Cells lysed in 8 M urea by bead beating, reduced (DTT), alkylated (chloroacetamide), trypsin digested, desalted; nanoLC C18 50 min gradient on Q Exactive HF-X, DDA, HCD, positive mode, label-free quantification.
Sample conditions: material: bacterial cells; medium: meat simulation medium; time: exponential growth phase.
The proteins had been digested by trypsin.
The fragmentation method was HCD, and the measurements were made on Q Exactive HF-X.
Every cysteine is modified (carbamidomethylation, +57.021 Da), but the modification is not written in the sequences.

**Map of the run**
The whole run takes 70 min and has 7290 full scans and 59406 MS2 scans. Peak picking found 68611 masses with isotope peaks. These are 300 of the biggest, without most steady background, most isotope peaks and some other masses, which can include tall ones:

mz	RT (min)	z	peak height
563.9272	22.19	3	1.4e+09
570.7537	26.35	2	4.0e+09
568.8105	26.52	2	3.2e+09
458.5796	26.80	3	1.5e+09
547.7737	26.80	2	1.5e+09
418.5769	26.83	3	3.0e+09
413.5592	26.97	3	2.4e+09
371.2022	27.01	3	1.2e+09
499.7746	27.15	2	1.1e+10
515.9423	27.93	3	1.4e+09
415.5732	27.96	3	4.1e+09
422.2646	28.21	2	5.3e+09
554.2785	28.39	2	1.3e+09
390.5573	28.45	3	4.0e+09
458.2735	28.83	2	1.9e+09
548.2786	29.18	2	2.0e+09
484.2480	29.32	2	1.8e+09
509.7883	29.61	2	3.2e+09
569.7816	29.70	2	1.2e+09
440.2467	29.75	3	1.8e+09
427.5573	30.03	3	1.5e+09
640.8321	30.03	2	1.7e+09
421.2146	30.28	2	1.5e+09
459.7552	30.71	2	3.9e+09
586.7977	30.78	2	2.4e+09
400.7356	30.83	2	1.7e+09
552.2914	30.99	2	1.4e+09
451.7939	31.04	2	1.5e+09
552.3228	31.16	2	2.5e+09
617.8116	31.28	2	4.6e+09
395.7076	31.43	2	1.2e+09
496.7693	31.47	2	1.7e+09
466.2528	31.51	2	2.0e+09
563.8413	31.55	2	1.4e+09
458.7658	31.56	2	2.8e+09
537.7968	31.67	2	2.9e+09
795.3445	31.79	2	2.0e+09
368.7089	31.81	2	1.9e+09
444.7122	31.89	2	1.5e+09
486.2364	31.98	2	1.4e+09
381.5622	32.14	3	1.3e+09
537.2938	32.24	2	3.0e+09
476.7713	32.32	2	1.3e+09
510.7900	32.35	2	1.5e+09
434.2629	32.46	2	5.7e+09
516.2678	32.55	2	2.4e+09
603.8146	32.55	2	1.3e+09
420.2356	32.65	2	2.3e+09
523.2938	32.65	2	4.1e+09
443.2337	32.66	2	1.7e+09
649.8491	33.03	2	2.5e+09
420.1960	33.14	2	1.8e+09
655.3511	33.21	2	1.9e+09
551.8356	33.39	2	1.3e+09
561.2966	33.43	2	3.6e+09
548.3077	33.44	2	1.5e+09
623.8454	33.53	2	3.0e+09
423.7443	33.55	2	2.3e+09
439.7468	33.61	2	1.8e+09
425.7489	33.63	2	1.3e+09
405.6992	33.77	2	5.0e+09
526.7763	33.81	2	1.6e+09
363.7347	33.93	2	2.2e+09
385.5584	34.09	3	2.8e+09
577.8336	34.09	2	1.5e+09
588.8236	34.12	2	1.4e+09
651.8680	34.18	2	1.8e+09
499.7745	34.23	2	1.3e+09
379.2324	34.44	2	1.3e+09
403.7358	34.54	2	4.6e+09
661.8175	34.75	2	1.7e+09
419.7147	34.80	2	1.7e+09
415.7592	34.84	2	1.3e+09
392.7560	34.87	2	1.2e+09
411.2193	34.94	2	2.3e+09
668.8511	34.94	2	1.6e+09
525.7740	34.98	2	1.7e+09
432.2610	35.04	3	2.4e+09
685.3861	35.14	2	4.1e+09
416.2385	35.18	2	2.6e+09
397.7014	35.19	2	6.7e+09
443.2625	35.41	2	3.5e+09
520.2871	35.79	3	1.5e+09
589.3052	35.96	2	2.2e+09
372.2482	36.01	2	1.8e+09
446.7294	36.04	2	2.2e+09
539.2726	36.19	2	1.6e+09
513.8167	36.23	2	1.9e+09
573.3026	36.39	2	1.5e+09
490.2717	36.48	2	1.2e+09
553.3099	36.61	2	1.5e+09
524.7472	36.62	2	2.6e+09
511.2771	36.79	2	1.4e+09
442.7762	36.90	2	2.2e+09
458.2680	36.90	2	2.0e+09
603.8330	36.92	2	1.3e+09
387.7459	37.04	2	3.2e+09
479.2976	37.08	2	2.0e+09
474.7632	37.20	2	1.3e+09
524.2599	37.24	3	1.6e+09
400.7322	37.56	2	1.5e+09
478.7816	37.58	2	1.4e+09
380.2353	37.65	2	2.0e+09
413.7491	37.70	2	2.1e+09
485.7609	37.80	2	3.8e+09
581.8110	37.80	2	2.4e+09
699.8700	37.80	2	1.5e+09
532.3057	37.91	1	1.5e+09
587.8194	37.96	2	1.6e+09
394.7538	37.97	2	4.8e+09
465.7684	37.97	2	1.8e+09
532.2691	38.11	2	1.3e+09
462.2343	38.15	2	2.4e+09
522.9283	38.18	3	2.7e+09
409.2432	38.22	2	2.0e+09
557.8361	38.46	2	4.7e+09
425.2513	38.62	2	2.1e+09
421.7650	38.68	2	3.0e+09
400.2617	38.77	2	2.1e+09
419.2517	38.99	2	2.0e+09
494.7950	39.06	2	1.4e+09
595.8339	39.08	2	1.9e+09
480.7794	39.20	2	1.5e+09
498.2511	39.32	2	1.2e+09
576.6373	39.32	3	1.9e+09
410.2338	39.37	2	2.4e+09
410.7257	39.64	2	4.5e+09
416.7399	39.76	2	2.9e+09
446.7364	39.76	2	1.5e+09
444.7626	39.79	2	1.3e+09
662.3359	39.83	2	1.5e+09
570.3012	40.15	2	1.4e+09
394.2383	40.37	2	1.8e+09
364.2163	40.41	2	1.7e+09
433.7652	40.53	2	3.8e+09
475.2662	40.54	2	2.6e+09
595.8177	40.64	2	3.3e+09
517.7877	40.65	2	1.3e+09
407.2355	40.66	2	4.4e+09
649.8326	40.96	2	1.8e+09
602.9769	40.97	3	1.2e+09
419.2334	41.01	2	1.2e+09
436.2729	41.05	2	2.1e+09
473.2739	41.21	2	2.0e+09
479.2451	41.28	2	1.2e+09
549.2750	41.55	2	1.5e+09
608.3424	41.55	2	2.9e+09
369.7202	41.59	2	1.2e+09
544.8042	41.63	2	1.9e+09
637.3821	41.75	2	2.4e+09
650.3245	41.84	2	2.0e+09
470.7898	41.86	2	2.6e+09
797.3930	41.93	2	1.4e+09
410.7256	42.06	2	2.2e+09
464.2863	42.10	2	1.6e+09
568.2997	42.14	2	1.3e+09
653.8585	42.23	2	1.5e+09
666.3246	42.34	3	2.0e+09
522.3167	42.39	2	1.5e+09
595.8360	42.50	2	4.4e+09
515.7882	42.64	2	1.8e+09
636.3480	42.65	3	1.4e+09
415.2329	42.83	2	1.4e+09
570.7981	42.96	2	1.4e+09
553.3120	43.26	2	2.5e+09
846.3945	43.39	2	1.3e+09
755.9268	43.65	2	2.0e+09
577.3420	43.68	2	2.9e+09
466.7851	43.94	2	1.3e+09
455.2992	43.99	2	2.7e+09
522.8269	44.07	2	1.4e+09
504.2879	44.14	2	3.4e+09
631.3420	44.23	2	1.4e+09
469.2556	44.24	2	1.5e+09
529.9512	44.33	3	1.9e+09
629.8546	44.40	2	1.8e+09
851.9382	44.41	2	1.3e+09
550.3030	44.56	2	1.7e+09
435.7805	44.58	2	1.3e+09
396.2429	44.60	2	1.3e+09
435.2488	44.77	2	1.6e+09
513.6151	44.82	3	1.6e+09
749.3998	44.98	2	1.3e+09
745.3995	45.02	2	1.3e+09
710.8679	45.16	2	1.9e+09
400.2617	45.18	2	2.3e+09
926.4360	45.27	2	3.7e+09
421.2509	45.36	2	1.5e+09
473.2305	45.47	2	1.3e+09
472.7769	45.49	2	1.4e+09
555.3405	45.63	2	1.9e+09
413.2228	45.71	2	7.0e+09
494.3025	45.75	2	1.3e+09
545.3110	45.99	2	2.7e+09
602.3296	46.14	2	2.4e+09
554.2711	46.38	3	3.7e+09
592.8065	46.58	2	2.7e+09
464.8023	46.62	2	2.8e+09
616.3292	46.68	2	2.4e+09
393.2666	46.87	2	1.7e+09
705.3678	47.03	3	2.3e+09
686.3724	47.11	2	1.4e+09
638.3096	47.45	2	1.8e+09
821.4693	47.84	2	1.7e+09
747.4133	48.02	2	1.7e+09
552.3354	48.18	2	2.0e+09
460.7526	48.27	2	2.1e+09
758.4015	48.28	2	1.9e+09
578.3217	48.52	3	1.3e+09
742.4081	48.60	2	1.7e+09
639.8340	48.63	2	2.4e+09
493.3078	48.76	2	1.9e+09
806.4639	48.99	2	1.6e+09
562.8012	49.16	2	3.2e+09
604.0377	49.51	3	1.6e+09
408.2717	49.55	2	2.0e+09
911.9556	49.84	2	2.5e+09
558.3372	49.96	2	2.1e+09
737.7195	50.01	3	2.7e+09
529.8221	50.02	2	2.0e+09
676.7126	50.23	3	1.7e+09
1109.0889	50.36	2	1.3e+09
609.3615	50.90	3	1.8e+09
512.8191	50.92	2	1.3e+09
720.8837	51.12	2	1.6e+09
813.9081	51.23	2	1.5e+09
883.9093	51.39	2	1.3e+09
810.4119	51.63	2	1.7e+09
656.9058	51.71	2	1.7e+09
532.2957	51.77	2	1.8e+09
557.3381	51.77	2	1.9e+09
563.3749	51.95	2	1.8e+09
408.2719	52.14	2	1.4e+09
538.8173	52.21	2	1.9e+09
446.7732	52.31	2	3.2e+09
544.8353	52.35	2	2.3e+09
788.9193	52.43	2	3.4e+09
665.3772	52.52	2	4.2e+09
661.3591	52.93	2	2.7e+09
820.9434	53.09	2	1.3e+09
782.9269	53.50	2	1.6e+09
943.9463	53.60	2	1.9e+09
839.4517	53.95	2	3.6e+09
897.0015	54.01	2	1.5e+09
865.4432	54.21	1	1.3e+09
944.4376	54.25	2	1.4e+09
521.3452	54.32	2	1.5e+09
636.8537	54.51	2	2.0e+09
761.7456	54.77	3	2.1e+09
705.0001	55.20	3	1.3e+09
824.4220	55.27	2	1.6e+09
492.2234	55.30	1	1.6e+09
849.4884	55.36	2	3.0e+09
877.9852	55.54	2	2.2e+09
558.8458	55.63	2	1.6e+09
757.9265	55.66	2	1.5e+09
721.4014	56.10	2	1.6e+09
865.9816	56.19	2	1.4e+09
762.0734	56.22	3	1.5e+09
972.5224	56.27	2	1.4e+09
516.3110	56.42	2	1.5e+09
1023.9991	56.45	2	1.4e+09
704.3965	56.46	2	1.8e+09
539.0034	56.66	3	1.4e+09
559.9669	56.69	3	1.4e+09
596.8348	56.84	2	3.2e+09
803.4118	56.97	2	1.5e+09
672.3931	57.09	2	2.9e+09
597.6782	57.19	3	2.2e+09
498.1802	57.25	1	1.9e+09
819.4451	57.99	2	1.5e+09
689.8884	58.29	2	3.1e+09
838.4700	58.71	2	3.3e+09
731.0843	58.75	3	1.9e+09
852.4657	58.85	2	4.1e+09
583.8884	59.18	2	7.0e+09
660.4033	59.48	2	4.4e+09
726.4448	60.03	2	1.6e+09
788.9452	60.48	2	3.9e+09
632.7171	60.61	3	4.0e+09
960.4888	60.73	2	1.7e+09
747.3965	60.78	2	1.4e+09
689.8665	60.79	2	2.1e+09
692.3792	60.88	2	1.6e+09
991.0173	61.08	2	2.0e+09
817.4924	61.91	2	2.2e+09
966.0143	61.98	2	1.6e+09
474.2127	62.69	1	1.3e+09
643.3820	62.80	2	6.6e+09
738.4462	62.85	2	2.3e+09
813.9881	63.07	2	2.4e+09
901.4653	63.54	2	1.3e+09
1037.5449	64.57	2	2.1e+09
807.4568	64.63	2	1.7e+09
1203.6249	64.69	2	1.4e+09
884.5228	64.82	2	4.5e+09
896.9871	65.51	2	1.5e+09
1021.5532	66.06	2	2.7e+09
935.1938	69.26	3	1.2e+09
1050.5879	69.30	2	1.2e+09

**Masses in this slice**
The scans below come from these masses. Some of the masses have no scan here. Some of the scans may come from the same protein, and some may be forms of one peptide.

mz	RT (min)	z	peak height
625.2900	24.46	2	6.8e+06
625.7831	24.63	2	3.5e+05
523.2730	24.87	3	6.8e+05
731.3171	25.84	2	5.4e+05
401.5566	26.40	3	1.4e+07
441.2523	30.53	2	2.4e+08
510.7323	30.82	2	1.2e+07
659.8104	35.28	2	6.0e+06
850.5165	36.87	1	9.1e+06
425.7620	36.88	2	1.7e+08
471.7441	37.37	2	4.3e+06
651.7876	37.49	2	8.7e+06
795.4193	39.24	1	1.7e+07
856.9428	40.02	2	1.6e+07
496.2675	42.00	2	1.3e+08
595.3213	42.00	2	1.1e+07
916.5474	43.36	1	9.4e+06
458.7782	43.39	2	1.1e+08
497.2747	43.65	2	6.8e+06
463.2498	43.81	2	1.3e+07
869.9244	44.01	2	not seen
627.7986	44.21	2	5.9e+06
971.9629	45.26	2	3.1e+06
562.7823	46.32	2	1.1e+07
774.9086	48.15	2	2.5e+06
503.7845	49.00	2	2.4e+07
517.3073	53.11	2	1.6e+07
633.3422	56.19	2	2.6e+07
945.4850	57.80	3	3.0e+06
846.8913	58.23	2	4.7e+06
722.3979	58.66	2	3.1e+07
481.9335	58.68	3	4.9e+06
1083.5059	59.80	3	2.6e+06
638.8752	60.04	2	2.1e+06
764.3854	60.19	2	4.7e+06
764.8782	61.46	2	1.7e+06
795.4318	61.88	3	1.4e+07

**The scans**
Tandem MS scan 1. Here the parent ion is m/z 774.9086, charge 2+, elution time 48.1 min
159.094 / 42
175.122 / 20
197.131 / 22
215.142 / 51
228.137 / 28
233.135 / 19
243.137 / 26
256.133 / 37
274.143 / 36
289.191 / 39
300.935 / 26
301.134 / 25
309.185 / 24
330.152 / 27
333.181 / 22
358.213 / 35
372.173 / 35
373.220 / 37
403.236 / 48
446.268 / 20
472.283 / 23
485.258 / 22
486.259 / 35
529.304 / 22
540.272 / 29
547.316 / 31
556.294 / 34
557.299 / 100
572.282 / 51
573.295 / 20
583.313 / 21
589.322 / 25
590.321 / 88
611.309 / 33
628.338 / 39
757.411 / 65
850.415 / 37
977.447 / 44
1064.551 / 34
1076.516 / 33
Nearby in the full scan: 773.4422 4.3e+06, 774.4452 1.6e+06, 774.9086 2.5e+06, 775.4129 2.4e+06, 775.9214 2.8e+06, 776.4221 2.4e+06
Proposed sequence: EIELTLYNNTPNK, probability 99%
Protein: DUF853 domain-containing protein (CNY62_00580, A0A291BUX7)
Fragment assignments: y3 (358.213), y7 (850.415), y9 (1064.551), y10++ (589.322), b2 (243.137), a2 (215.142)
Likely co-fragmented peptide: SSVVVVGTQWGDEGK, charge 2, m/z 774.40; its peaks: b3 (274.143), y3 (333.181), b5 (472.283), y9 (977.447), y10 (1076.516)

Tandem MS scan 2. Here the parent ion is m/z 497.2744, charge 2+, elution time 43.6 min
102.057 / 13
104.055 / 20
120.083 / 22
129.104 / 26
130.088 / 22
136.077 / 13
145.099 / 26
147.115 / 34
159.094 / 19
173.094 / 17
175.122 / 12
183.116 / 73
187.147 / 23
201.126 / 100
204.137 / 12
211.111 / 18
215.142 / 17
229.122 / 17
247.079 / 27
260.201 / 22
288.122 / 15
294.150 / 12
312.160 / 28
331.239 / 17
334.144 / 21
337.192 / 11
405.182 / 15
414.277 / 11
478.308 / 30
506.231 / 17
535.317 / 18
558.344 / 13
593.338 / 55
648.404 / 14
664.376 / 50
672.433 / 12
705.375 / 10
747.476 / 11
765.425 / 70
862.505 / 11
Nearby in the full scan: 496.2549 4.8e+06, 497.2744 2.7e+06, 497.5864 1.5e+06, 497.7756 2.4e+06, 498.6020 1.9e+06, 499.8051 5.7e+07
Proposed sequence: MDVITSISK, probability 95%
Protein: oligo-1,6-glucosidase (CNY62_08285, A0A1D2LX56)
Fragment assignments: y1 (147.115), y5 (535.317), y6 (648.404), y7 (747.476), y8 (862.505), b2 (247.079), y1-H2O (129.104), y1-NH3 (130.088), imm. M (104.055)
Likely co-fragmented peptide: EVTADFAIK, charge 2, m/z 497.27; its peaks: b2 (229.122), y2 (260.201), y3 (331.239), y4 (478.308), y5 (593.338), y6 (664.376), y7 (765.425)

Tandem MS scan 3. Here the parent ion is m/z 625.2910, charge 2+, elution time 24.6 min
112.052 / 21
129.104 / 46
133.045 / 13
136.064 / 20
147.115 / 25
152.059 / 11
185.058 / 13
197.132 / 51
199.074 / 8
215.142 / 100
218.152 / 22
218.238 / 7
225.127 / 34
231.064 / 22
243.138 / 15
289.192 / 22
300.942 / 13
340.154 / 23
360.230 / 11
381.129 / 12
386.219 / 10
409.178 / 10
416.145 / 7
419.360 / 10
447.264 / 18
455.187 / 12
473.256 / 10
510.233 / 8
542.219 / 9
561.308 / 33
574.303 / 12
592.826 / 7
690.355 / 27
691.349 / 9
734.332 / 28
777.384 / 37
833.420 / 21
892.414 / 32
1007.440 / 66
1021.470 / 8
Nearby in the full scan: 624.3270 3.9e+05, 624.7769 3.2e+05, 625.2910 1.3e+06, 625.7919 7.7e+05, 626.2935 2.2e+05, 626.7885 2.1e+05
Proposed sequence: ELDDSENSAAAK, probability 99%
Protein: DUF853 domain-containing protein (CNY62_00580, A0A291BUX7)
Fragment assignments: y1 (147.115), y2 (218.152), y3 (289.192), y4 (360.230), y5 (447.264), y6 (561.308), y7 (690.355), y8 (777.384), y9 (892.414), y10 (1007.440), b2 (243.138), y1-H2O (129.104), b2-H2O (225.127), b3-H2O (340.154), b4-H2O (455.187), b5-H2O (542.219), a2 (215.142), int DD (231.064)

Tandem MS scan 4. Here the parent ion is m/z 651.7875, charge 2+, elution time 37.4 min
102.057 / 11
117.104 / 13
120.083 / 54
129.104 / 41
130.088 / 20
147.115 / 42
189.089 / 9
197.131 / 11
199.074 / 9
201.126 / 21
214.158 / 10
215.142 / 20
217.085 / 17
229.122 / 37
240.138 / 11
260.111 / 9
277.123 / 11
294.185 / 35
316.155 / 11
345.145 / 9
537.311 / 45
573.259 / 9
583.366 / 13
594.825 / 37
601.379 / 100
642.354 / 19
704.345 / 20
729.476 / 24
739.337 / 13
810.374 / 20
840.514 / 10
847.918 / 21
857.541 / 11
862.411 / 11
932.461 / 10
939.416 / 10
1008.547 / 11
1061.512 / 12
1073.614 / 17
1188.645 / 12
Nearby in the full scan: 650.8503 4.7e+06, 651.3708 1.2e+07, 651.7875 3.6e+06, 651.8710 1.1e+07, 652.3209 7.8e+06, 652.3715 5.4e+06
Proposed sequence: ESFEANEDFSK, probability 98%
Protein: DUF853 domain-containing protein (CNY62_00580, A0A291BUX7)
Fragment assignments: y1 (147.115), y6 (739.337), y7 (810.374), y8 (939.416), b2 (217.085), y1-H2O (129.104), y1-NH3 (130.088), b2-H2O (199.074), a1 (102.057), a2 (189.089), imm. F (120.083)

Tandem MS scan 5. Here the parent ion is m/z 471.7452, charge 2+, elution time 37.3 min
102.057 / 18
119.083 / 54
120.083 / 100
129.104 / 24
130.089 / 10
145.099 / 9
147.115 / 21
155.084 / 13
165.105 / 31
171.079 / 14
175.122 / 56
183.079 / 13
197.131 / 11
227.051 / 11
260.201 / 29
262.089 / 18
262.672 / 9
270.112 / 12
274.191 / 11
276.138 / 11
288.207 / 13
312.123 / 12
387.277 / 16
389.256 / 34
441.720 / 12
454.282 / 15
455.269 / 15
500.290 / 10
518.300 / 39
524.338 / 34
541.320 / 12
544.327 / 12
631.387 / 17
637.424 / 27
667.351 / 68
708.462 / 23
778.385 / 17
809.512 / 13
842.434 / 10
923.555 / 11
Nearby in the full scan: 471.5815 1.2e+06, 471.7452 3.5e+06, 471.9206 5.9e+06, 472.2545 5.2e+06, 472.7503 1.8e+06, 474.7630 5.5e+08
Proposed sequence: FQSEYLR, probability 80%
Protein: DUF853 domain-containing protein (CNY62_00580, A0A291BUX7), if the peptide is right
Fragment assignments: y1 (175.122), y2 (288.207), y5 (667.351), b2 (276.138), y6-NH3 (778.385), imm. F (120.083)

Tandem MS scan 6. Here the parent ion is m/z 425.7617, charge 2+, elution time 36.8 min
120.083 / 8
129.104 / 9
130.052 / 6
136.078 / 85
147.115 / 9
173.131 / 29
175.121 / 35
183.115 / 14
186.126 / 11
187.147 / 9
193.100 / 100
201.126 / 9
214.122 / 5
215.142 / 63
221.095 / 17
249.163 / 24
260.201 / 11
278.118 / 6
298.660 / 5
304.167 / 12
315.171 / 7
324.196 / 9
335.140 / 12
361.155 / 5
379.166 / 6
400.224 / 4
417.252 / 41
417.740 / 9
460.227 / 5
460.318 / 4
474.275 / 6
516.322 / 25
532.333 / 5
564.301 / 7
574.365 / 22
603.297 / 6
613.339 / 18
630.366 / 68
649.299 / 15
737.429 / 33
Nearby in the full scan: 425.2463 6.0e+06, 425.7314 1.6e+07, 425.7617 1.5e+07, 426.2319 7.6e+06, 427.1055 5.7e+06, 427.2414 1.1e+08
Proposed sequence: IYNTVLK, probability 99%
Protein: Aminopeptidase P family protein (ykvY, A0A1D2LE84)
Fragment assignments: y1 (147.115), y2 (260.201), y4 (460.318), y5 (574.365), y6 (737.429), y1-H2O (129.104), a2 (249.163), prec-NH3++ (417.252), int NTV (315.171), int YNT-H2O (361.155), int YNT (379.166), imm. Y (136.078)

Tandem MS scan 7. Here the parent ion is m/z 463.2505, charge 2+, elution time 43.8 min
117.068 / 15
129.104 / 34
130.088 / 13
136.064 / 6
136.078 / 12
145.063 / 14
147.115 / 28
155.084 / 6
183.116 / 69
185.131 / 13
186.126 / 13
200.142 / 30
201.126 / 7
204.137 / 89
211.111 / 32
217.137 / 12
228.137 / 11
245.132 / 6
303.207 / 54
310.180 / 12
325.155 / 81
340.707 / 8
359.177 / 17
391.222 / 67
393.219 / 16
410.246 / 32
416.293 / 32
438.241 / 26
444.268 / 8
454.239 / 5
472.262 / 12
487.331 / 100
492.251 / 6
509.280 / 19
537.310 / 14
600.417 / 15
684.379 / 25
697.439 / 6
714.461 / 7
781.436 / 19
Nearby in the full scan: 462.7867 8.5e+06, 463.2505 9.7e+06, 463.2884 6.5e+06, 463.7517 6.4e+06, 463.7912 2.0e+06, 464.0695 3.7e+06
Proposed sequence: GSPFNIYK, probability 99%
Protein: DUF853 domain-containing protein (CNY62_00580, A0A291BUX7)
Fragment assignments: y1 (147.115), y2 (310.180), y4 (537.310), y5 (684.379), y6 (781.436), y6++ (391.222), b2 (145.063), y1-H2O (129.104), y1-NH3 (130.088), a2 (117.068), prec-H2O++ (454.239), int PFN (359.177), int PFNI (472.262), imm. Y (136.078)

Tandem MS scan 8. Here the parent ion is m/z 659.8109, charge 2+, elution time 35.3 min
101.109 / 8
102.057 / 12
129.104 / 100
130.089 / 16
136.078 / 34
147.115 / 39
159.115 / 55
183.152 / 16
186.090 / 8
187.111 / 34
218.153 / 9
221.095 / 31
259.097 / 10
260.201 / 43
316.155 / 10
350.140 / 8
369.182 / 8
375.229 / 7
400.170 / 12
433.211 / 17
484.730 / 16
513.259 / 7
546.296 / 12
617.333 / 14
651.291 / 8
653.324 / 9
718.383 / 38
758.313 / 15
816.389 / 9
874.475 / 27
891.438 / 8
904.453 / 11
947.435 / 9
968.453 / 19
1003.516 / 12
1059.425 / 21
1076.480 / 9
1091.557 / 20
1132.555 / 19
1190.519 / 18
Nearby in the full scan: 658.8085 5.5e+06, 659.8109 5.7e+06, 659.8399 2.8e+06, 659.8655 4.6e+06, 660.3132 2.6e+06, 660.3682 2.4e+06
Proposed sequence: KNEMYYDDIK, probability 99%
Protein: DUF853 domain-containing protein (CNY62_00580, A0A291BUX7)
Fragment assignments: y1 (147.115), y2 (260.201), y3 (375.229), y5 (653.324), y6 (816.389), y7 (947.435), y8 (1076.480), y9 (1190.519), b8 (1059.425), y1-H2O (129.104), y1-NH3 (130.089), a1 (101.109), imm. E (102.057), imm. Y (136.078)
Likely co-fragmented peptide: SVEEGVTAINDGK, charge 2, m/z 659.84; its peaks: b2 (187.111), b3 (316.155), y4 (433.211), y5 (546.296), y6 (617.333), y7 (718.383), y9 (874.475), y10 (1003.516)

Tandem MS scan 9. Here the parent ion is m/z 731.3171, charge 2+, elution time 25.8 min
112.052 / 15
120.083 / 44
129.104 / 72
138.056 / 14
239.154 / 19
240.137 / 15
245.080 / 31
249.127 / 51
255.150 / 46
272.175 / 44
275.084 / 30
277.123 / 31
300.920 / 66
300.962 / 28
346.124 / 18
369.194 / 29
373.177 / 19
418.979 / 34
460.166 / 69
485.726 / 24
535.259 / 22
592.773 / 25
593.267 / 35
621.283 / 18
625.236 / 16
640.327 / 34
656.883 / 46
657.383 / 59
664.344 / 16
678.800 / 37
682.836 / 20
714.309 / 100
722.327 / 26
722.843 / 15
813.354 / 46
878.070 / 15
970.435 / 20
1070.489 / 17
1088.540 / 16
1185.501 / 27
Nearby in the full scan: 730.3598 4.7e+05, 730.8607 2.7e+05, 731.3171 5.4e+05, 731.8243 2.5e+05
Proposed sequence: unassigned

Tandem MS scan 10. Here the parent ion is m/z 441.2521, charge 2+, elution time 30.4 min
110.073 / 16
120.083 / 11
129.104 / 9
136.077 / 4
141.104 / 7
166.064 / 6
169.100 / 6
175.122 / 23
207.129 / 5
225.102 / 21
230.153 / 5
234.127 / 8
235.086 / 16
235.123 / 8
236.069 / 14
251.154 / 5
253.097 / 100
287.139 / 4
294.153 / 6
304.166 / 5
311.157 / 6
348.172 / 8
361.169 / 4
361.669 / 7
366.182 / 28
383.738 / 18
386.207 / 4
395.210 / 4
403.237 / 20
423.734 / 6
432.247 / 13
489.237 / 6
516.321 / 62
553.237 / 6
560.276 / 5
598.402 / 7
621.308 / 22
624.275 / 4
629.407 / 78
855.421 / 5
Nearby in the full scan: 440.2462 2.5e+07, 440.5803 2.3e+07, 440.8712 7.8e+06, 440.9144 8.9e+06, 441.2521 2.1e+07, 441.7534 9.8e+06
Proposed sequence: DHLIVER, probability 99%
Protein: Aminopeptidase P family protein (ykvY, A0A1D2LE84)
Fragment assignments: y1 (175.122), y2 (304.166), y3 (403.237), y4 (516.321), y5 (629.407), y6++ (383.738), b2 (253.097), b3 (366.182), y2-NH3 (287.139), y3-NH3 (386.207), b2-H2O (235.086), b3-H2O (348.172), a2 (225.102), prec-H2O++ (432.247), int HL (251.154), imm. H (110.073)

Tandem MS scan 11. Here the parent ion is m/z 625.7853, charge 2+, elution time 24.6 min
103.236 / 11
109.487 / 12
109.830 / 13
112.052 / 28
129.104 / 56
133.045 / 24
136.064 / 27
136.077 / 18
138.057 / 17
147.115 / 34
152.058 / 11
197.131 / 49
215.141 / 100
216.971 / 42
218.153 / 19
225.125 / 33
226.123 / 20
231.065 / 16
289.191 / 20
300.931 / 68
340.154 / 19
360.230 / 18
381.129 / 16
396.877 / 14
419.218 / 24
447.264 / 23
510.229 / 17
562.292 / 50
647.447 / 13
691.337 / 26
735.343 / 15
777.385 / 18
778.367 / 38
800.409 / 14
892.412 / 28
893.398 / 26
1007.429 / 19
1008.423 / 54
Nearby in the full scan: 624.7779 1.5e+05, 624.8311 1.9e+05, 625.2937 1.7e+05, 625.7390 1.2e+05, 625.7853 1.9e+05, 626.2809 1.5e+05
Relative to scan 3, this peptide measures about 0.99 Da heavier. The peaks in common include that scan's y1, y2, y3, y4 and y5. Shifted by that mass: that scan's y6 to 562.292, y7 to 691.337, y8 to 778.367, y9 to 893.398, y10 to 1008.423.
Proposed sequence: ELDDSEN(+0.98)SAAAK, probability 99%
Protein: DUF853 domain-containing protein (CNY62_00580, A0A291BUX7)
Fragment assignments: y1 (147.115), y2 (218.153), y3 (289.191), y4 (360.230), y5 (447.264), y6 (562.292), y7 (691.337), y8 (778.367), y9 (893.398), y10 (1008.423), y1-H2O (129.104), b2-H2O (225.125), b3-H2O (340.154), a2 (215.141), int DD (231.065)

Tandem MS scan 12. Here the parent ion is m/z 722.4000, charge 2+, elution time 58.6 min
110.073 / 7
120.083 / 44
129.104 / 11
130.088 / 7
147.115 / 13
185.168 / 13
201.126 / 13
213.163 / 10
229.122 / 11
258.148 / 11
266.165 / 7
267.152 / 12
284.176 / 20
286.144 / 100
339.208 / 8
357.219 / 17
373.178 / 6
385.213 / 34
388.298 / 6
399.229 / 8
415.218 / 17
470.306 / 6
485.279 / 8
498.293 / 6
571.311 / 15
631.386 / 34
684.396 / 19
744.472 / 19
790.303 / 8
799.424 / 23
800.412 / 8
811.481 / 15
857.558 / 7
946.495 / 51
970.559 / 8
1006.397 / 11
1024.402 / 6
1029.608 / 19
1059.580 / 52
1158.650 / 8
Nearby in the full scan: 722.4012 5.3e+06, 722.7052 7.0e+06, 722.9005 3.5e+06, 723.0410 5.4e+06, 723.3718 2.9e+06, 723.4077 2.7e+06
Proposed sequence: GDLVLFDLGVMHK, probability 99%
Protein: Aminopeptidase P family protein (ykvY, A0A1D2LE84)
Fragment assignments: y1 (147.115), y2 (284.176), y3 (415.218), y5 (571.311), y6 (684.396), y7 (799.424), y8 (946.495), y9 (1059.580), y10 (1158.650), b3 (286.144), b4 (385.213), y1-H2O (129.104), y1-NH3 (130.088), y2-H2O (266.165), y2-NH3 (267.152), a3 (258.148), a4 (357.219), int LV-CO (185.168), int DL-CO (201.126), int LV (213.163), int DL (229.122), imm. H (110.073), imm. F (120.083)

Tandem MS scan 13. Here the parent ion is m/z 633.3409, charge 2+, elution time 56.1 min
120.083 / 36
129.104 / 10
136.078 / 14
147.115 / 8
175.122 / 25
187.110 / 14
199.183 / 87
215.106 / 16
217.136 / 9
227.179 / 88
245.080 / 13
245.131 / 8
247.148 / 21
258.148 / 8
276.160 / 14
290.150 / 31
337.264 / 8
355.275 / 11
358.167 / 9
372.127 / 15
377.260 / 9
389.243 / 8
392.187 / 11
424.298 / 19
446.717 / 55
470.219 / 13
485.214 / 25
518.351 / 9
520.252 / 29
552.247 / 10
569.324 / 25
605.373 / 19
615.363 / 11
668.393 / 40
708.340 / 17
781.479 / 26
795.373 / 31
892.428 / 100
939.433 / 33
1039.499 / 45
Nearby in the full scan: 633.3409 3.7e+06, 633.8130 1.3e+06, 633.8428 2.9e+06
Proposed sequence: IIFPSGVFDDR, probability 99%
Protein: DUF853 domain-containing protein (CNY62_00580, A0A291BUX7)
Fragment assignments: y1 (175.122), y2 (290.150), y4 (552.247), y6 (708.340), y7 (795.373), y8 (892.428), y8++ (446.717), y9 (1039.499), y9++ (520.252), b2 (227.179), b6 (615.363), a2 (199.183), int FP-CO (217.136), int FP (245.131), int VF (247.148), imm. F (120.083)

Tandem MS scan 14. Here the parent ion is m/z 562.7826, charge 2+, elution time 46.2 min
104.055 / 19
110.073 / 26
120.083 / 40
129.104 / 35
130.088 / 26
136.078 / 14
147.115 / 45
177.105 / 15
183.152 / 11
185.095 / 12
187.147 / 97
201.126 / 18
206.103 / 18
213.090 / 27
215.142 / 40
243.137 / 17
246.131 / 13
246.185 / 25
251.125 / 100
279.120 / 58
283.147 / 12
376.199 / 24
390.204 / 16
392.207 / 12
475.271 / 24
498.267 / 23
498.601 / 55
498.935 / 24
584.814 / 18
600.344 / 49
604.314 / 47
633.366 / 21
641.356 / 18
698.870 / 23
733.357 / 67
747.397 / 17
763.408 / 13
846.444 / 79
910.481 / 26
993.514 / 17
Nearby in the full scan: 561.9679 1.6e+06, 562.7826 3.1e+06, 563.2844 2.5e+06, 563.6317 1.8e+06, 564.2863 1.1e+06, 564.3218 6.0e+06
Proposed sequence: MFLEEVSGGR, probability 99%
Protein: DUF853 domain-containing protein (CNY62_00580, A0A291BUX7)
Fragment assignments: y4 (376.199), y5 (475.271), y6 (604.314), y7 (733.357), y8 (846.444), y9 (993.514), b2 (279.120), b3 (392.207), a2 (251.125), imm. M (104.055), imm. F (120.083)

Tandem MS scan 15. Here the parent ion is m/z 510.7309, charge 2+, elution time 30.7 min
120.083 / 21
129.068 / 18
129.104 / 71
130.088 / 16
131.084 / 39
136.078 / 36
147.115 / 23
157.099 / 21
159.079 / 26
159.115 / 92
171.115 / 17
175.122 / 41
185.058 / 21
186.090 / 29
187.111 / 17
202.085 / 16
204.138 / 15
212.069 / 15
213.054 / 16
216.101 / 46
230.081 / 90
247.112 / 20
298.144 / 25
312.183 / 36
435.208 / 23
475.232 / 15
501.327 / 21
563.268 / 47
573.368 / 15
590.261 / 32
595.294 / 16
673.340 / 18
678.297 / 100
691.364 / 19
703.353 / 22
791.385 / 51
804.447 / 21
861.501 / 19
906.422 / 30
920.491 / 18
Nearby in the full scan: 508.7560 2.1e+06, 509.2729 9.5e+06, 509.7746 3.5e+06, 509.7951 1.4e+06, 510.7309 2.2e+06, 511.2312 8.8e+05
Proposed sequence: DNIDQMER, probability 99%
Protein: DUF853 domain-containing protein (CNY62_00580, A0A291BUX7)
Fragment assignments: y1 (175.122), y3 (435.208), y4 (563.268), y5 (678.297), y6 (791.385), b2 (230.081), b2-H2O (212.069), b2-NH3 (213.054), a2 (202.085)

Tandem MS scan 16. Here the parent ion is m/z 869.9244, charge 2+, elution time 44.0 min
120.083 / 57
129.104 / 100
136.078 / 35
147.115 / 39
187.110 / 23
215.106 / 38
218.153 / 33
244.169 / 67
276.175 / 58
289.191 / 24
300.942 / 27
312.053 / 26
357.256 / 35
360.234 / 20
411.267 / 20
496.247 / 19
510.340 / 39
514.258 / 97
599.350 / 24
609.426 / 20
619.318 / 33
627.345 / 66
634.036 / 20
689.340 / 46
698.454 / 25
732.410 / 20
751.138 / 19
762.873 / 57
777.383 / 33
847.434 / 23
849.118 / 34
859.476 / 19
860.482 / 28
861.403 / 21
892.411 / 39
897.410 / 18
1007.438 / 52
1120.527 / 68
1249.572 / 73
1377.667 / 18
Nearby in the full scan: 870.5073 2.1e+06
Relative to scan 3, the neutral mass is about 489.27 Da heavier. Recurring here: that scan's y1, y2, y3, y8, y9 and y10. Moved by the same mass: scan 3's b2 to 732.410 (b6 here).
Proposed sequence: DVFKELDDSENSAAAK, probability 99%
Protein: DUF853 domain-containing protein (CNY62_00580, A0A291BUX7)
Fragment assignments: y1 (147.115), y2 (218.153), y3 (289.191), y8 (777.383), y9 (892.411), y10 (1007.438), y11 (1120.527), y12 (1249.572), y13 (1377.667), y13++ (689.340), y14++ (762.873), b2 (215.106), b5 (619.318), b6 (732.410), b7 (847.434), y1-H2O (129.104), a2 (187.110), prec-NH3++ (861.403), int FK (276.175), imm. F (120.083)

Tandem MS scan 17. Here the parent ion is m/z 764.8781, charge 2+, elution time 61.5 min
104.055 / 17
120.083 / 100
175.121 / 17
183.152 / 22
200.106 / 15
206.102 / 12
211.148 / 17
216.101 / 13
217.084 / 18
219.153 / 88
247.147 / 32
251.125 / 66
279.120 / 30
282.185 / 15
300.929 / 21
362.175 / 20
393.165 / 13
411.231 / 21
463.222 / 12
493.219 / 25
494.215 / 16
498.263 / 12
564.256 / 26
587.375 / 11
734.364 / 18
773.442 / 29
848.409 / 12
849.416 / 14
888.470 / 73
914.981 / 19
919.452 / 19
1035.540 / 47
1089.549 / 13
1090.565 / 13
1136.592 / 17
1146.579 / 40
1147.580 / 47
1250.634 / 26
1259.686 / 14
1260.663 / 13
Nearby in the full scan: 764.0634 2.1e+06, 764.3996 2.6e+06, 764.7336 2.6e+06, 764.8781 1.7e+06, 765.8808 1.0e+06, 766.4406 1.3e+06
Proposed sequence: MFNTFN(+0.98)GEWLLR, probability 99%
Protein: DUF853 domain-containing protein (CNY62_00580, A0A291BUX7)
Fragment assignments: y1 (175.121), y4 (587.375), y6 (773.442), y7 (888.470), y8 (1035.540), y9 (1136.592), y10 (1250.634), b2 (279.120), b3 (393.165), b4 (494.215), a2 (251.125), int NT (216.101), imm. M (104.055), imm. F (120.083)

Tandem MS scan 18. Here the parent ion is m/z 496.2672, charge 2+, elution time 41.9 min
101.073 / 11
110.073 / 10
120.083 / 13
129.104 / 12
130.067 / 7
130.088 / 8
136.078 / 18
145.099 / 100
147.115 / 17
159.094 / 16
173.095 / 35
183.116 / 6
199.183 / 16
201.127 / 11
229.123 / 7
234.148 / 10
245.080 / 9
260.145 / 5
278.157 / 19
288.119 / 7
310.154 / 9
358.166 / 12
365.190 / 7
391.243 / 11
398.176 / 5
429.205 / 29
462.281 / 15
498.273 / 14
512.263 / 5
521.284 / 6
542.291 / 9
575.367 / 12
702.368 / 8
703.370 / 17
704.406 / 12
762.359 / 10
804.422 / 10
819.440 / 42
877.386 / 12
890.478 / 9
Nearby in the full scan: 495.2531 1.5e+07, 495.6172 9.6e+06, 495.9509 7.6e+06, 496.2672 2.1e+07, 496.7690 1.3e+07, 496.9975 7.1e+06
Proposed sequence: TADEIAIMK, probability 99%
Protein: Aminopeptidase P family protein (ykvY, A0A1D2LE84)
Fragment assignments: y1 (147.115), y2 (278.157), y3 (391.243), y4 (462.281), y5 (575.367), y6 (704.406), y7 (819.440), y8 (890.478), b2 (173.095), y1-H2O (129.104), y1-NH3 (130.088), y2-H2O (260.145), a2 (145.099), int DE (245.080), int DEI (358.166), int ADEI (429.205)

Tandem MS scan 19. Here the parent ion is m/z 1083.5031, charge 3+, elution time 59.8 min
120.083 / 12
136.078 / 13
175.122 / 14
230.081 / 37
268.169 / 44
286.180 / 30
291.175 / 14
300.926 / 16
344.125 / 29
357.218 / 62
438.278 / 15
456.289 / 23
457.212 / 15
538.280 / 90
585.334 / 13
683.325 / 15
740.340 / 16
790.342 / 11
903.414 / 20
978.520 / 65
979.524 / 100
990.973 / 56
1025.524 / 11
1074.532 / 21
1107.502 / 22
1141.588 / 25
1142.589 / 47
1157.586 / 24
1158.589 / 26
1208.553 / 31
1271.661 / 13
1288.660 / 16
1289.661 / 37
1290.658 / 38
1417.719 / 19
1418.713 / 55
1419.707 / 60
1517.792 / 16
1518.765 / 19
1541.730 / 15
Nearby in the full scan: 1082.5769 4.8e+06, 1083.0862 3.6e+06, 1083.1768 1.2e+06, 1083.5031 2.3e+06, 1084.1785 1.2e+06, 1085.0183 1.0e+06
Proposed sequence: DNNLDFAYISNPNN(+0.98)IGYITGFYSDPHER with an M+1 precursor, probability 45%; DNNLDFAYISNPN(+0.98)NIGYITGFYSDPHER with an M+1 precursor, probability 45%
Protein: Aminopeptidase P family protein (ykvY, A0A1D2LE84)
Fragment assignments for the leading candidate: y1 (175.122), y4 (538.280), y6 (740.340), y7 (903.414), y9 (1107.502), y10 (1208.553), y13 (1541.730), y17++ (990.973), b2 (230.081), b3 (344.125), b4 (457.212), b7 (790.342), imm. F (120.083), imm. Y (136.078)

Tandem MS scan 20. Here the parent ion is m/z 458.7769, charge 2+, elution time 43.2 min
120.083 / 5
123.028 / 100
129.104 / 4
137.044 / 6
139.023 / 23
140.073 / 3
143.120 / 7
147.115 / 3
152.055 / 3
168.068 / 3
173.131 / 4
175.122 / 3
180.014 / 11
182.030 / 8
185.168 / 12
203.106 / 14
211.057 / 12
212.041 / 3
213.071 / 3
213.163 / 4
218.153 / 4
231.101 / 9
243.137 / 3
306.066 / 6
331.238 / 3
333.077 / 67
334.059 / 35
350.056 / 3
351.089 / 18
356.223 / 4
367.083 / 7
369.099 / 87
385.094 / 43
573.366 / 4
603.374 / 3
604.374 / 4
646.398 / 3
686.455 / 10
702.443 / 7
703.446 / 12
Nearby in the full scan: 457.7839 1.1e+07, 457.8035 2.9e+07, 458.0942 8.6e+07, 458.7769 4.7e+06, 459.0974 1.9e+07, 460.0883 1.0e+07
Proposed sequence: TELEIIAK, probability 90%
Protein: Aminopeptidase P family protein (ykvY, A0A1D2LE84)
Fragment assignments: y1 (147.115), y2 (218.153), y3 (331.238), y5 (573.366), y6 (686.455), b2 (231.101), y1-H2O (129.104), a2 (203.106)

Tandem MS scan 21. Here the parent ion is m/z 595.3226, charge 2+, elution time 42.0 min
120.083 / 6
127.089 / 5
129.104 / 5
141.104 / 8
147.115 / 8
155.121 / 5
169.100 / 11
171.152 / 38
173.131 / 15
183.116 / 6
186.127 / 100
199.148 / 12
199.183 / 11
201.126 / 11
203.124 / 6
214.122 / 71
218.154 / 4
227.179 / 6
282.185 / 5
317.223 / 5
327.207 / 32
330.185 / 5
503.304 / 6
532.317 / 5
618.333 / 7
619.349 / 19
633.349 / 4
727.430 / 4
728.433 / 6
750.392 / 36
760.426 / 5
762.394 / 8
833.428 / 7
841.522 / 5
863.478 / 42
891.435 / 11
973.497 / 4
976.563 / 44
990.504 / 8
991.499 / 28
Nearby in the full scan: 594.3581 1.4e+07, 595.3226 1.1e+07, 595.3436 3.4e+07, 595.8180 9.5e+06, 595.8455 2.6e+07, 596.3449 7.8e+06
Proposed sequence: VVGTSQN(+0.98)GWLK, probability 85%
Protein: Lysozyme (CNY62_01420, A0A1D2L7R0)
Fragment assignments: y1 (147.115), y4 (503.304), y5 (618.333), y7 (833.428), y9 (991.499), b2 (199.148), y1-H2O (129.104), y9-H2O (973.497), a2 (171.152)

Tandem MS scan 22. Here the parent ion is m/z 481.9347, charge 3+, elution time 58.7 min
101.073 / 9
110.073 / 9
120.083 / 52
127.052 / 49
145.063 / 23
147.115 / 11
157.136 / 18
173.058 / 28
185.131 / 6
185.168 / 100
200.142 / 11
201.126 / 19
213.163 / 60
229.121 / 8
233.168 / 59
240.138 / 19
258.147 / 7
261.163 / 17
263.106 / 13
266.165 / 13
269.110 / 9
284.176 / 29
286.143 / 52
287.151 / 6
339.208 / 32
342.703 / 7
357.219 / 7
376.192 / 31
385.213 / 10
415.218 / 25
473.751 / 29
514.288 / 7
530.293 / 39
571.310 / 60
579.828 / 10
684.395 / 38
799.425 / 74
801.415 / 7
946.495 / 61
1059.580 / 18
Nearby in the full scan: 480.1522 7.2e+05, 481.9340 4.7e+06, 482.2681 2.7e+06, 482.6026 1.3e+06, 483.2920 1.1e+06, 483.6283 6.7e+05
Same neutral mass as scan 12, in a different charge state and at about the same time. The peaks in common include scan 12's y1, y2, y3, y5, y6, y7, y8 and y9.
Proposed sequence: GDLVLFDLGVMHK, probability 99%
Protein: Aminopeptidase P family protein (ykvY, A0A1D2LE84)
Fragment assignments: y1 (147.115), y2 (284.176), y3 (415.218), y4 (514.288), y5 (571.310), y6 (684.395), y6++ (342.703), y7 (799.425), y8 (946.495), y8++ (473.751), y9 (1059.580), y9++ (530.293), y10++ (579.828), b2 (173.058), b3 (286.143), b4 (385.213), y2-H2O (266.165), a2 (145.063), a3 (258.147), a4 (357.219), int LV-CO (185.168), int DL-CO (201.126), int LV (213.163), int DL (229.121), int LF-CO (233.168), int LF (261.163), int FD (263.106), int MH (269.110), int LFD (376.192), imm. H (110.073), imm. F (120.083)

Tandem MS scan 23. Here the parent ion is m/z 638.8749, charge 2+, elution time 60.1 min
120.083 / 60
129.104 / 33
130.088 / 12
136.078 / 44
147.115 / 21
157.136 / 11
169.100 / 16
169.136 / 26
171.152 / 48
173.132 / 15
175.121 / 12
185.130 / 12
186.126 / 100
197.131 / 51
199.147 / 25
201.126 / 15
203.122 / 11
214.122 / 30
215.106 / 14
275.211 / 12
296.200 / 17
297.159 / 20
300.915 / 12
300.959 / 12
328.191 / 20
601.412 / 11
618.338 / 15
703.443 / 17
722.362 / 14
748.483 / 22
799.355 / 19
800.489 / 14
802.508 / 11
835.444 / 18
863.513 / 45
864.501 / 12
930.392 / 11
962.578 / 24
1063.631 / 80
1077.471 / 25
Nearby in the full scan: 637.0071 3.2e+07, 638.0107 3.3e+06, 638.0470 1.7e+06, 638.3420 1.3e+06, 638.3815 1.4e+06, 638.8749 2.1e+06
Proposed sequence: NVTVDFLVTLR, probability 99%
Protein: DUF853 domain-containing protein (CNY62_00580, A0A291BUX7)
Fragment assignments: y1 (175.121), y5 (601.412), y6 (748.483), y7 (863.513), y8 (962.578), y9 (1063.631), b2 (214.122), b3-H2O (297.159), a2 (186.126), int VT-CO (173.132), int VT (201.126), int VD (215.106), imm. F (120.083)

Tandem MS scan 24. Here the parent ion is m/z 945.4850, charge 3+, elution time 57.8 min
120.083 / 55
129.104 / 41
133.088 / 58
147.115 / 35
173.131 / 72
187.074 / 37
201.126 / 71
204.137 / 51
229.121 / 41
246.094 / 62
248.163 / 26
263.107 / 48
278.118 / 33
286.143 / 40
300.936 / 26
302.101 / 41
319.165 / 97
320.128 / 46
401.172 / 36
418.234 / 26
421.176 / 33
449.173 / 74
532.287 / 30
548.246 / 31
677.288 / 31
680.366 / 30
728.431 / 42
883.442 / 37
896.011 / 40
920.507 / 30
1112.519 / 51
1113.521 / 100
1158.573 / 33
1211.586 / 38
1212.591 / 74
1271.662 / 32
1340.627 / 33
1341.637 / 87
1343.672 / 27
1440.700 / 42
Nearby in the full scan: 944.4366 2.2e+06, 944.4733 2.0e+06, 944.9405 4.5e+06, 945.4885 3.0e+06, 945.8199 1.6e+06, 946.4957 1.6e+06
Proposed sequence: GVTEMSFSTM(+15.99)VLTGINAASPHGNPGLTK with an M+1 precursor, probability 20%; GVTEM(+15.99)SFSTMVLTGINAASPHGNPGLTK with an M+1 precursor, probability 15%
The peaks do not settle the modification site.
Protein: Aminopeptidase P family protein (ykvY, A0A1D2LE84), if the peptide is right
Fragment assignments for the leading candidate: y1 (147.115), y2 (248.163), y9 (920.507), y23++ (1158.573), y4-NH3++ (201.126), y14-NH3++ (680.366), a2 (129.104), imm. F (120.083)

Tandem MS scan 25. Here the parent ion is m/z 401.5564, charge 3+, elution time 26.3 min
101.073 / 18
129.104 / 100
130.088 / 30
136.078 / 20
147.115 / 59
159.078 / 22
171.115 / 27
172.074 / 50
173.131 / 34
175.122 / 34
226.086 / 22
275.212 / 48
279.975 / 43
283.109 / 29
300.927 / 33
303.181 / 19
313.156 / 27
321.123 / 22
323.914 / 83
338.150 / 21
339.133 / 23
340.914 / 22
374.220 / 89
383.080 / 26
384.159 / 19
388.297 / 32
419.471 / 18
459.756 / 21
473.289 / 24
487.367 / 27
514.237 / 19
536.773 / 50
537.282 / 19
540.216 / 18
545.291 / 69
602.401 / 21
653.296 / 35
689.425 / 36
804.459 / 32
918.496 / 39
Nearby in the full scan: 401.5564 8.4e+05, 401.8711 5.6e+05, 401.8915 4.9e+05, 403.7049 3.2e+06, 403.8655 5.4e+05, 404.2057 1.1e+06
Proposed sequence: IGNNDSDVIKK, probability 99%
Protein: DUF853 domain-containing protein (CNY62_00580, A0A291BUX7)
Fragment assignments: y1 (147.115), y2 (275.212), y3 (388.297), y4 (487.367), y5 (602.401), y6 (689.425), y7 (804.459), y8 (918.496), y8++ (459.756), y10++ (545.291), b2 (171.115), b5 (514.237), y1-H2O (129.104), y1-NH3 (130.088), y10-NH3++ (536.773)

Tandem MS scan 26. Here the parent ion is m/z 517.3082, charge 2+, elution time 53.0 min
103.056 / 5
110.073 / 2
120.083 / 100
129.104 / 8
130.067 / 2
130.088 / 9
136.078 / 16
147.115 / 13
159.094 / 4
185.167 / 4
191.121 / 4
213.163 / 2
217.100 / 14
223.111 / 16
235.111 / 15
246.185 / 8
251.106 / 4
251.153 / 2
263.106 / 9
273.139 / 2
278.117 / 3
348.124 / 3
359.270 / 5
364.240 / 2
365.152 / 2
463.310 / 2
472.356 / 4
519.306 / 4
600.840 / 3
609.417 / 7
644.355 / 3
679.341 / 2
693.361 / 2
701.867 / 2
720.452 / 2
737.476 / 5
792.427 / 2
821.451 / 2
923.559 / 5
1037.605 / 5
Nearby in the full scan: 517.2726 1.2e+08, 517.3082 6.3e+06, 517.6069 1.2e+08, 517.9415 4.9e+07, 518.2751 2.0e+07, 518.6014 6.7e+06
Proposed sequence: VLFVLEDAK, probability 80%
Protein: DUF853 domain-containing protein (CNY62_00580, A0A291BUX7), if the peptide is right
Fragment assignments: y1 (147.115), y7 (821.451), b2 (213.163), y1-NH3 (130.088), a2 (185.167), imm. F (120.083)

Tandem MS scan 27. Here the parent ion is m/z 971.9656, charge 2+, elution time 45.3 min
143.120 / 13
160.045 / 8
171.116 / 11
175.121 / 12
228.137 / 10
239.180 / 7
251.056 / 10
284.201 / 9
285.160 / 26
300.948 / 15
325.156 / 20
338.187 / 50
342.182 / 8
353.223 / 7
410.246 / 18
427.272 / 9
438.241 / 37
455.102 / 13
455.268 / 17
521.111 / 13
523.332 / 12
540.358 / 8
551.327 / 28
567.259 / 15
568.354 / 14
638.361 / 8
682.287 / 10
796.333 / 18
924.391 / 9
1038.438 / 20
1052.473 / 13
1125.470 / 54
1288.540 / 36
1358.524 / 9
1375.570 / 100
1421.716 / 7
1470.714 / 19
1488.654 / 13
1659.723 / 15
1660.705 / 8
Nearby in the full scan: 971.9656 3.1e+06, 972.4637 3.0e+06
Proposed sequence: GLIGNISYSNQNDNDYR, probability 99%
Protein: DUF853 domain-containing protein (CNY62_00580, A0A291BUX7)
Fragment assignments: y1 (175.121), y2 (338.187), y4 (567.259), y5 (682.287), y6 (796.333), y7 (924.391), y8 (1038.438), y9 (1125.470), y10 (1288.540), y11 (1375.570), y12 (1488.654), y14 (1659.723), b2 (171.116), b3 (284.201), b5 (455.268), b6 (568.354), b5-NH3 (438.241), b6-NH3 (551.327), b7-NH3 (638.361), a2 (143.120), a5 (427.272), a6 (540.358), int NI (228.137), int IGN (285.160)

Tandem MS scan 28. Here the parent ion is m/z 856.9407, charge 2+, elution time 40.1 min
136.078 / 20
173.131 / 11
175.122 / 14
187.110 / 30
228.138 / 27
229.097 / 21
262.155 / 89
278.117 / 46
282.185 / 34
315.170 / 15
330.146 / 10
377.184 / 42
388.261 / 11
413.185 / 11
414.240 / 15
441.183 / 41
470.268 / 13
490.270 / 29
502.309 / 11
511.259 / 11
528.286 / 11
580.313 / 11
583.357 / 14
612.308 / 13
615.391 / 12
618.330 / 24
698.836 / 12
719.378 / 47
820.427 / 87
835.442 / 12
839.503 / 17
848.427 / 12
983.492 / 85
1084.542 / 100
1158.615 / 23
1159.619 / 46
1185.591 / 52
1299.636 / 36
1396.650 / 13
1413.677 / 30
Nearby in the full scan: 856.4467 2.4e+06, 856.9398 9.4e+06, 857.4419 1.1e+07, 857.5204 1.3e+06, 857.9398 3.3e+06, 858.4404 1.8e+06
Proposed sequence: VSINNTTYTTQIDSR, probability 99%
Protein: DUF853 domain-containing protein (CNY62_00580, A0A291BUX7)
Fragment assignments: y1 (175.122), y2 (262.155), y3 (377.184), y4 (490.270), y5 (618.330), y6 (719.378), y7 (820.427), y8 (983.492), y9 (1084.542), y10 (1185.591), y11 (1299.636), y12 (1413.677), b2 (187.110), b4 (414.240), b5 (528.286), y12-NH3 (1396.650), y12-NH3++ (698.836), b3-H2O (282.185), b5-NH3 (511.259), b6-NH3 (612.308), prec-NH3++ (848.427), int IN (228.138), int NN (229.097), int SIN (315.170), int NNT (330.146), imm. Y (136.078)

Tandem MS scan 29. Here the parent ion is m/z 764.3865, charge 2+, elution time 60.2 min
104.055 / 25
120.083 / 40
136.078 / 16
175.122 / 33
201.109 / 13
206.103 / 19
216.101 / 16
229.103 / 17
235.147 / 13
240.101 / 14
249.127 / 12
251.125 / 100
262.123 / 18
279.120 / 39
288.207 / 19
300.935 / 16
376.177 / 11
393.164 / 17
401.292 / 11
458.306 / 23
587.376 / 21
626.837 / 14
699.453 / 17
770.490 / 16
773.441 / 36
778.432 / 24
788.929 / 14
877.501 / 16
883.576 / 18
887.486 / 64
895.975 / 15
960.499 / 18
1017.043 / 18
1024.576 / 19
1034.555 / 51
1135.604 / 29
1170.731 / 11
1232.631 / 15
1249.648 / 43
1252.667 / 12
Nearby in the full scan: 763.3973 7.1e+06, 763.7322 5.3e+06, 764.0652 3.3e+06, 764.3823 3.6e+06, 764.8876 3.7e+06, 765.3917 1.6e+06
Against scan 17, this peptide measures about 0.98 Da lighter. The peaks in common include scan 17's b2, b3, y1, y4 and y6. Shifted by that mass: scan 17's y7 to 887.486, y8 to 1034.555, y9 to 1135.604, y10 to 1249.648.
Proposed sequence: MFNTFNGEWLLR, probability 99%
Protein: DUF853 domain-containing protein (CNY62_00580, A0A291BUX7)
Fragment assignments: y1 (175.122), y2 (288.207), y3 (401.292), y4 (587.376), y6 (773.441), y7 (887.486), y8 (1034.555), y9 (1135.604), y10 (1249.648), b2 (279.120), b3 (393.164), y10-NH3 (1232.631), a2 (251.125), int NT (216.101), int TF (249.127), int FN (262.123), imm. M (104.055), imm. F (120.083)
Likely co-fragmented peptide: FEPMFVGNLATFR, charge 2, m/z 764.90; its peaks: y7 (778.432), y8 (877.501), y9 (1024.576), y11 (1252.667)

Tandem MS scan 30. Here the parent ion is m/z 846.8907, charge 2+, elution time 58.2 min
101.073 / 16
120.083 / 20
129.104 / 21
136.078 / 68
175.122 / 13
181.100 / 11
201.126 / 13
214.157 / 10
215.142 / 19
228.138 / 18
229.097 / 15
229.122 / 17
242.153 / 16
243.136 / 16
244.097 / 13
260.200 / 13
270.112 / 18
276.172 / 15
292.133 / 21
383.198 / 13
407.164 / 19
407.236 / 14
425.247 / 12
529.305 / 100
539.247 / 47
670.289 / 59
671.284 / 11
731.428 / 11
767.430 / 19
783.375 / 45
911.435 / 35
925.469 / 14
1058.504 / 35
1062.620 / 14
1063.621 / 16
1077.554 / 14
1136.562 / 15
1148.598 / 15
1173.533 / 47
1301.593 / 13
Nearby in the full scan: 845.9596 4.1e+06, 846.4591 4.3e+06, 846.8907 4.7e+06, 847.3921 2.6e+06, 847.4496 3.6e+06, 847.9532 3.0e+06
Proposed sequence: LDYQDFQIMGCFR, probability 99%
Protein: DUF853 domain-containing protein (CNY62_00580, A0A291BUX7)
Fragment assignments: y1 (175.122), y4 (539.247), y5 (670.289), y6 (783.375), y7 (911.435), y8 (1058.504), y9 (1173.533), y10 (1301.593), b2 (229.122), a2 (201.126), int QI-CO (214.157), int QI (242.153), int QD (244.097), int YQ (292.133), int DYQ (407.164), imm. Q (101.073), imm. F (120.083), imm. Y (136.078)

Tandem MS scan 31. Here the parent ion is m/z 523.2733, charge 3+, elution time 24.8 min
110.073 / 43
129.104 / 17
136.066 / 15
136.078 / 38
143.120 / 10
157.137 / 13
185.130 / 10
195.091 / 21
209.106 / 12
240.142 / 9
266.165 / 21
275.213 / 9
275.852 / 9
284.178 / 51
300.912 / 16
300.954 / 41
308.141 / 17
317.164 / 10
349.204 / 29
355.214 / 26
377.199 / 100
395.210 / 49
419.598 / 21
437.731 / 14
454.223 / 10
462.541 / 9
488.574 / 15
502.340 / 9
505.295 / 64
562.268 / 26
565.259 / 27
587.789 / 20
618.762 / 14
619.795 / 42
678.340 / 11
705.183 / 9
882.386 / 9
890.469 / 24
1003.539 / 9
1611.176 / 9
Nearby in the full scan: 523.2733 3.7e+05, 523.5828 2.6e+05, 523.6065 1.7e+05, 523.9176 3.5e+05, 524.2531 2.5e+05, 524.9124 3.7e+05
Proposed sequence: GHQGGQLSDAN(+0.98)NIKK, probability 75%
Protein: DUF853 domain-containing protein (CNY62_00580, A0A291BUX7), if the peptide is right
Fragment assignments: y2 (275.213), y4 (502.340), y8 (890.469), y9 (1003.539), b2 (195.091), b6 (565.259), b7 (678.340), y1-H2O (129.104), imm. H (110.073)

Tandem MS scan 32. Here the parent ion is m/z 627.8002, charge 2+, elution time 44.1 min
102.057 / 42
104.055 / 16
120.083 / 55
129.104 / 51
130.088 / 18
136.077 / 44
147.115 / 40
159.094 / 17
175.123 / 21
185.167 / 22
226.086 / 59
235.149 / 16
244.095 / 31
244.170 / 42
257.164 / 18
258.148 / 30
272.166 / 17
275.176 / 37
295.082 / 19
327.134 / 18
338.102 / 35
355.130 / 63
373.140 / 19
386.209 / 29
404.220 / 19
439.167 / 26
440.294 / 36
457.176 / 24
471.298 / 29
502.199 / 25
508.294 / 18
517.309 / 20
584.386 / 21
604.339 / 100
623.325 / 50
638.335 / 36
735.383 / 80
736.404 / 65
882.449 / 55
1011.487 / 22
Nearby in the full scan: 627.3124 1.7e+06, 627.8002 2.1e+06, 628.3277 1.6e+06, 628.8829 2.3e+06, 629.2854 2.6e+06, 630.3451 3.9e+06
Proposed sequence: ENEFMSLEQK, probability 90%
Protein: DUF853 domain-containing protein (CNY62_00580, A0A291BUX7)
Fragment assignments: y1 (147.115), y2 (275.176), y3 (404.220), y4 (517.309), y5 (604.339), y6 (735.383), y7 (882.449), y8 (1011.487), b2 (244.095), b3 (373.140), y1-H2O (129.104), y1-NH3 (130.088), y2-H2O (257.164), y2-NH3 (258.148), y3-H2O (386.209), b2-H2O (226.086), b3-H2O (355.130), b4-H2O (502.199), a1 (102.057), imm. M (104.055), imm. F (120.083)

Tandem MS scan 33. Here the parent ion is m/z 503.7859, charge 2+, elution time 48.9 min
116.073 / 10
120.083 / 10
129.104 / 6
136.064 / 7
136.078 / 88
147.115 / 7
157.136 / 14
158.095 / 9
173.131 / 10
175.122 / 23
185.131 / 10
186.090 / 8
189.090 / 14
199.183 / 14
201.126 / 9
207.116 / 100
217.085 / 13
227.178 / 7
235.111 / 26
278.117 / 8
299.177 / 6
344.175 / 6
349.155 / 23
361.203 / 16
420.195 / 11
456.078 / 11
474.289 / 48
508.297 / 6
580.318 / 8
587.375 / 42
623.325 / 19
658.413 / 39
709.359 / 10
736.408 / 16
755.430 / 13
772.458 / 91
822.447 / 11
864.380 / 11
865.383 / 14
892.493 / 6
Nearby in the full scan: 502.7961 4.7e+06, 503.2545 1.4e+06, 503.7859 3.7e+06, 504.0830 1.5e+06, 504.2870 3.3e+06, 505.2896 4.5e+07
Proposed sequence: AYNAILWR, probability 99%
Protein: Lysozyme (CNY62_01420, A0A1D2L7R0)
Fragment assignments: y1 (175.122), y2 (361.203), y3 (474.289), y4 (587.375), y5 (658.413), y6 (772.458), b2 (235.111), b3 (349.155), b4 (420.195), y1-NH3 (158.095), y2-NH3 (344.175), y6-NH3 (755.430), a2 (207.116), int AI-CO (157.136), int AI (185.131), int NA (186.090), int IL-CO (199.183), int IL (227.178), int YN (278.117), int NAI (299.177), imm. Y (136.078)

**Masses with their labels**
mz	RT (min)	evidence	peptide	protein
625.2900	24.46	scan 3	ELDDSENSAAAK	DUF853 domain-containing protein (A0A291BUX7)
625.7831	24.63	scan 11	ELDDSEN(+0.98)SAAAK	DUF853 domain-containing protein (A0A291BUX7)
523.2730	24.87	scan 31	GHQGGQLSDAN(+0.98)NIKK (uncertain)	DUF853 domain-containing protein (A0A291BUX7), if the peptide is right
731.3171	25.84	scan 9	not assigned	-
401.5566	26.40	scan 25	IGNNDSDVIKK	DUF853 domain-containing protein (A0A291BUX7)
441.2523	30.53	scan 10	DHLIVER	ykvY
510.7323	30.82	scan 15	DNIDQMER	DUF853 domain-containing protein (A0A291BUX7)
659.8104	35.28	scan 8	KNEMYYDDIK	DUF853 domain-containing protein (A0A291BUX7)
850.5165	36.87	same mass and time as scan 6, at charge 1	IYNTVLK	ykvY
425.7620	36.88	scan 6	IYNTVLK	ykvY
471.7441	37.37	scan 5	FQSEYLR (uncertain)	DUF853 domain-containing protein (A0A291BUX7), if the peptide is right
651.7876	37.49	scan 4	ESFEANEDFSK	DUF853 domain-containing protein (A0A291BUX7)
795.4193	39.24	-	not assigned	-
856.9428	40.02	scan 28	VSINNTTYTTQIDSR	DUF853 domain-containing protein (A0A291BUX7)
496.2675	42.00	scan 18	TADEIAIMK	ykvY
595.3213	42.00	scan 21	VVGTSQN(+0.98)GWLK	Lysozyme (A0A1D2L7R0)
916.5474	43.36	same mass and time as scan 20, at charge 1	TELEIIAK	ykvY
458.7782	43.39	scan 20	TELEIIAK	ykvY
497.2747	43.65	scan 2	MDVITSISK	oligo-1,6-glucosidase (A0A1D2LX56)
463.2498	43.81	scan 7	GSPFNIYK	DUF853 domain-containing protein (A0A291BUX7)
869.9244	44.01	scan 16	DVFKELDDSENSAAAK	DUF853 domain-containing protein (A0A291BUX7)
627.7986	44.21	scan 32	ENEFMSLEQK	DUF853 domain-containing protein (A0A291BUX7)
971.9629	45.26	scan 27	GLIGNISYSNQNDNDYR	DUF853 domain-containing protein (A0A291BUX7)
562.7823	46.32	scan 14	MFLEEVSGGR	DUF853 domain-containing protein (A0A291BUX7)
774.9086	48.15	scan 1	EIELTLYNNTPNK	DUF853 domain-containing protein (A0A291BUX7)
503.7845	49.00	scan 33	AYNAILWR	Lysozyme (A0A1D2L7R0)
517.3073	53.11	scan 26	VLFVLEDAK (uncertain)	DUF853 domain-containing protein (A0A291BUX7), if the peptide is right
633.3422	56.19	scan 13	IIFPSGVFDDR	DUF853 domain-containing protein (A0A291BUX7)
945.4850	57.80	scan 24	GVTEMSFSTM(+15.99)VLTGINAASPHGNPGLTK with an M+1 precursor (only a guess)	ykvY, if the peptide is right
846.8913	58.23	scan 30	LDYQDFQIMGCFR	DUF853 domain-containing protein (A0A291BUX7)
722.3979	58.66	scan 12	GDLVLFDLGVMHK	ykvY
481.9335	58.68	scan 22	GDLVLFDLGVMHK	ykvY
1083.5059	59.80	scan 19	DNNLDFAYISNPNN(+0.98)IGYITGFYSDPHER with an M+1 precursor (uncertain)	ykvY
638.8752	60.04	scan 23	NVTVDFLVTLR	DUF853 domain-containing protein (A0A291BUX7)
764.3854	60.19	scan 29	MFNTFNGEWLLR	DUF853 domain-containing protein (A0A291BUX7)
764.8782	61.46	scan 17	MFNTFN(+0.98)GEWLLR	DUF853 domain-containing protein (A0A291BUX7)
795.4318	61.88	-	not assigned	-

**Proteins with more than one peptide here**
- Scans 1, 3, 4, 7, 8, 11, 13, 14, 15, 16, 17, 23, 25, 27, 28, 29, 30 and 32: 16 peptides of DUF853 domain-containing protein (CNY62_00580, A0A291BUX7). These scans cover residues 19-28, 87-97, 134-141, 196-208, 298-307, 474-484, 526-551, 633-642, 796-808, 895-911, 1047-1058, 1154-1164, 1517-1532 and 1678-1685 of its 1723 residues. Scans 5, 26 and 31 may belong here too.
- Scans 6, 10, 12, 18, 19, 20 and 22: 6 peptides of Aminopeptidase P family protein (ykvY, A0A1D2LE84). These scans cover residues 14-41, 106-112, 140-148, 170-177, 217-229 and 251-257 of its 365 residues. Scan 24 may belong here too.
- Scans 21 and 33: 2 peptides of Lysozyme (CNY62_01420, A0A1D2L7R0). These scans cover residues 145-152 and 250-260 of its 279 residues.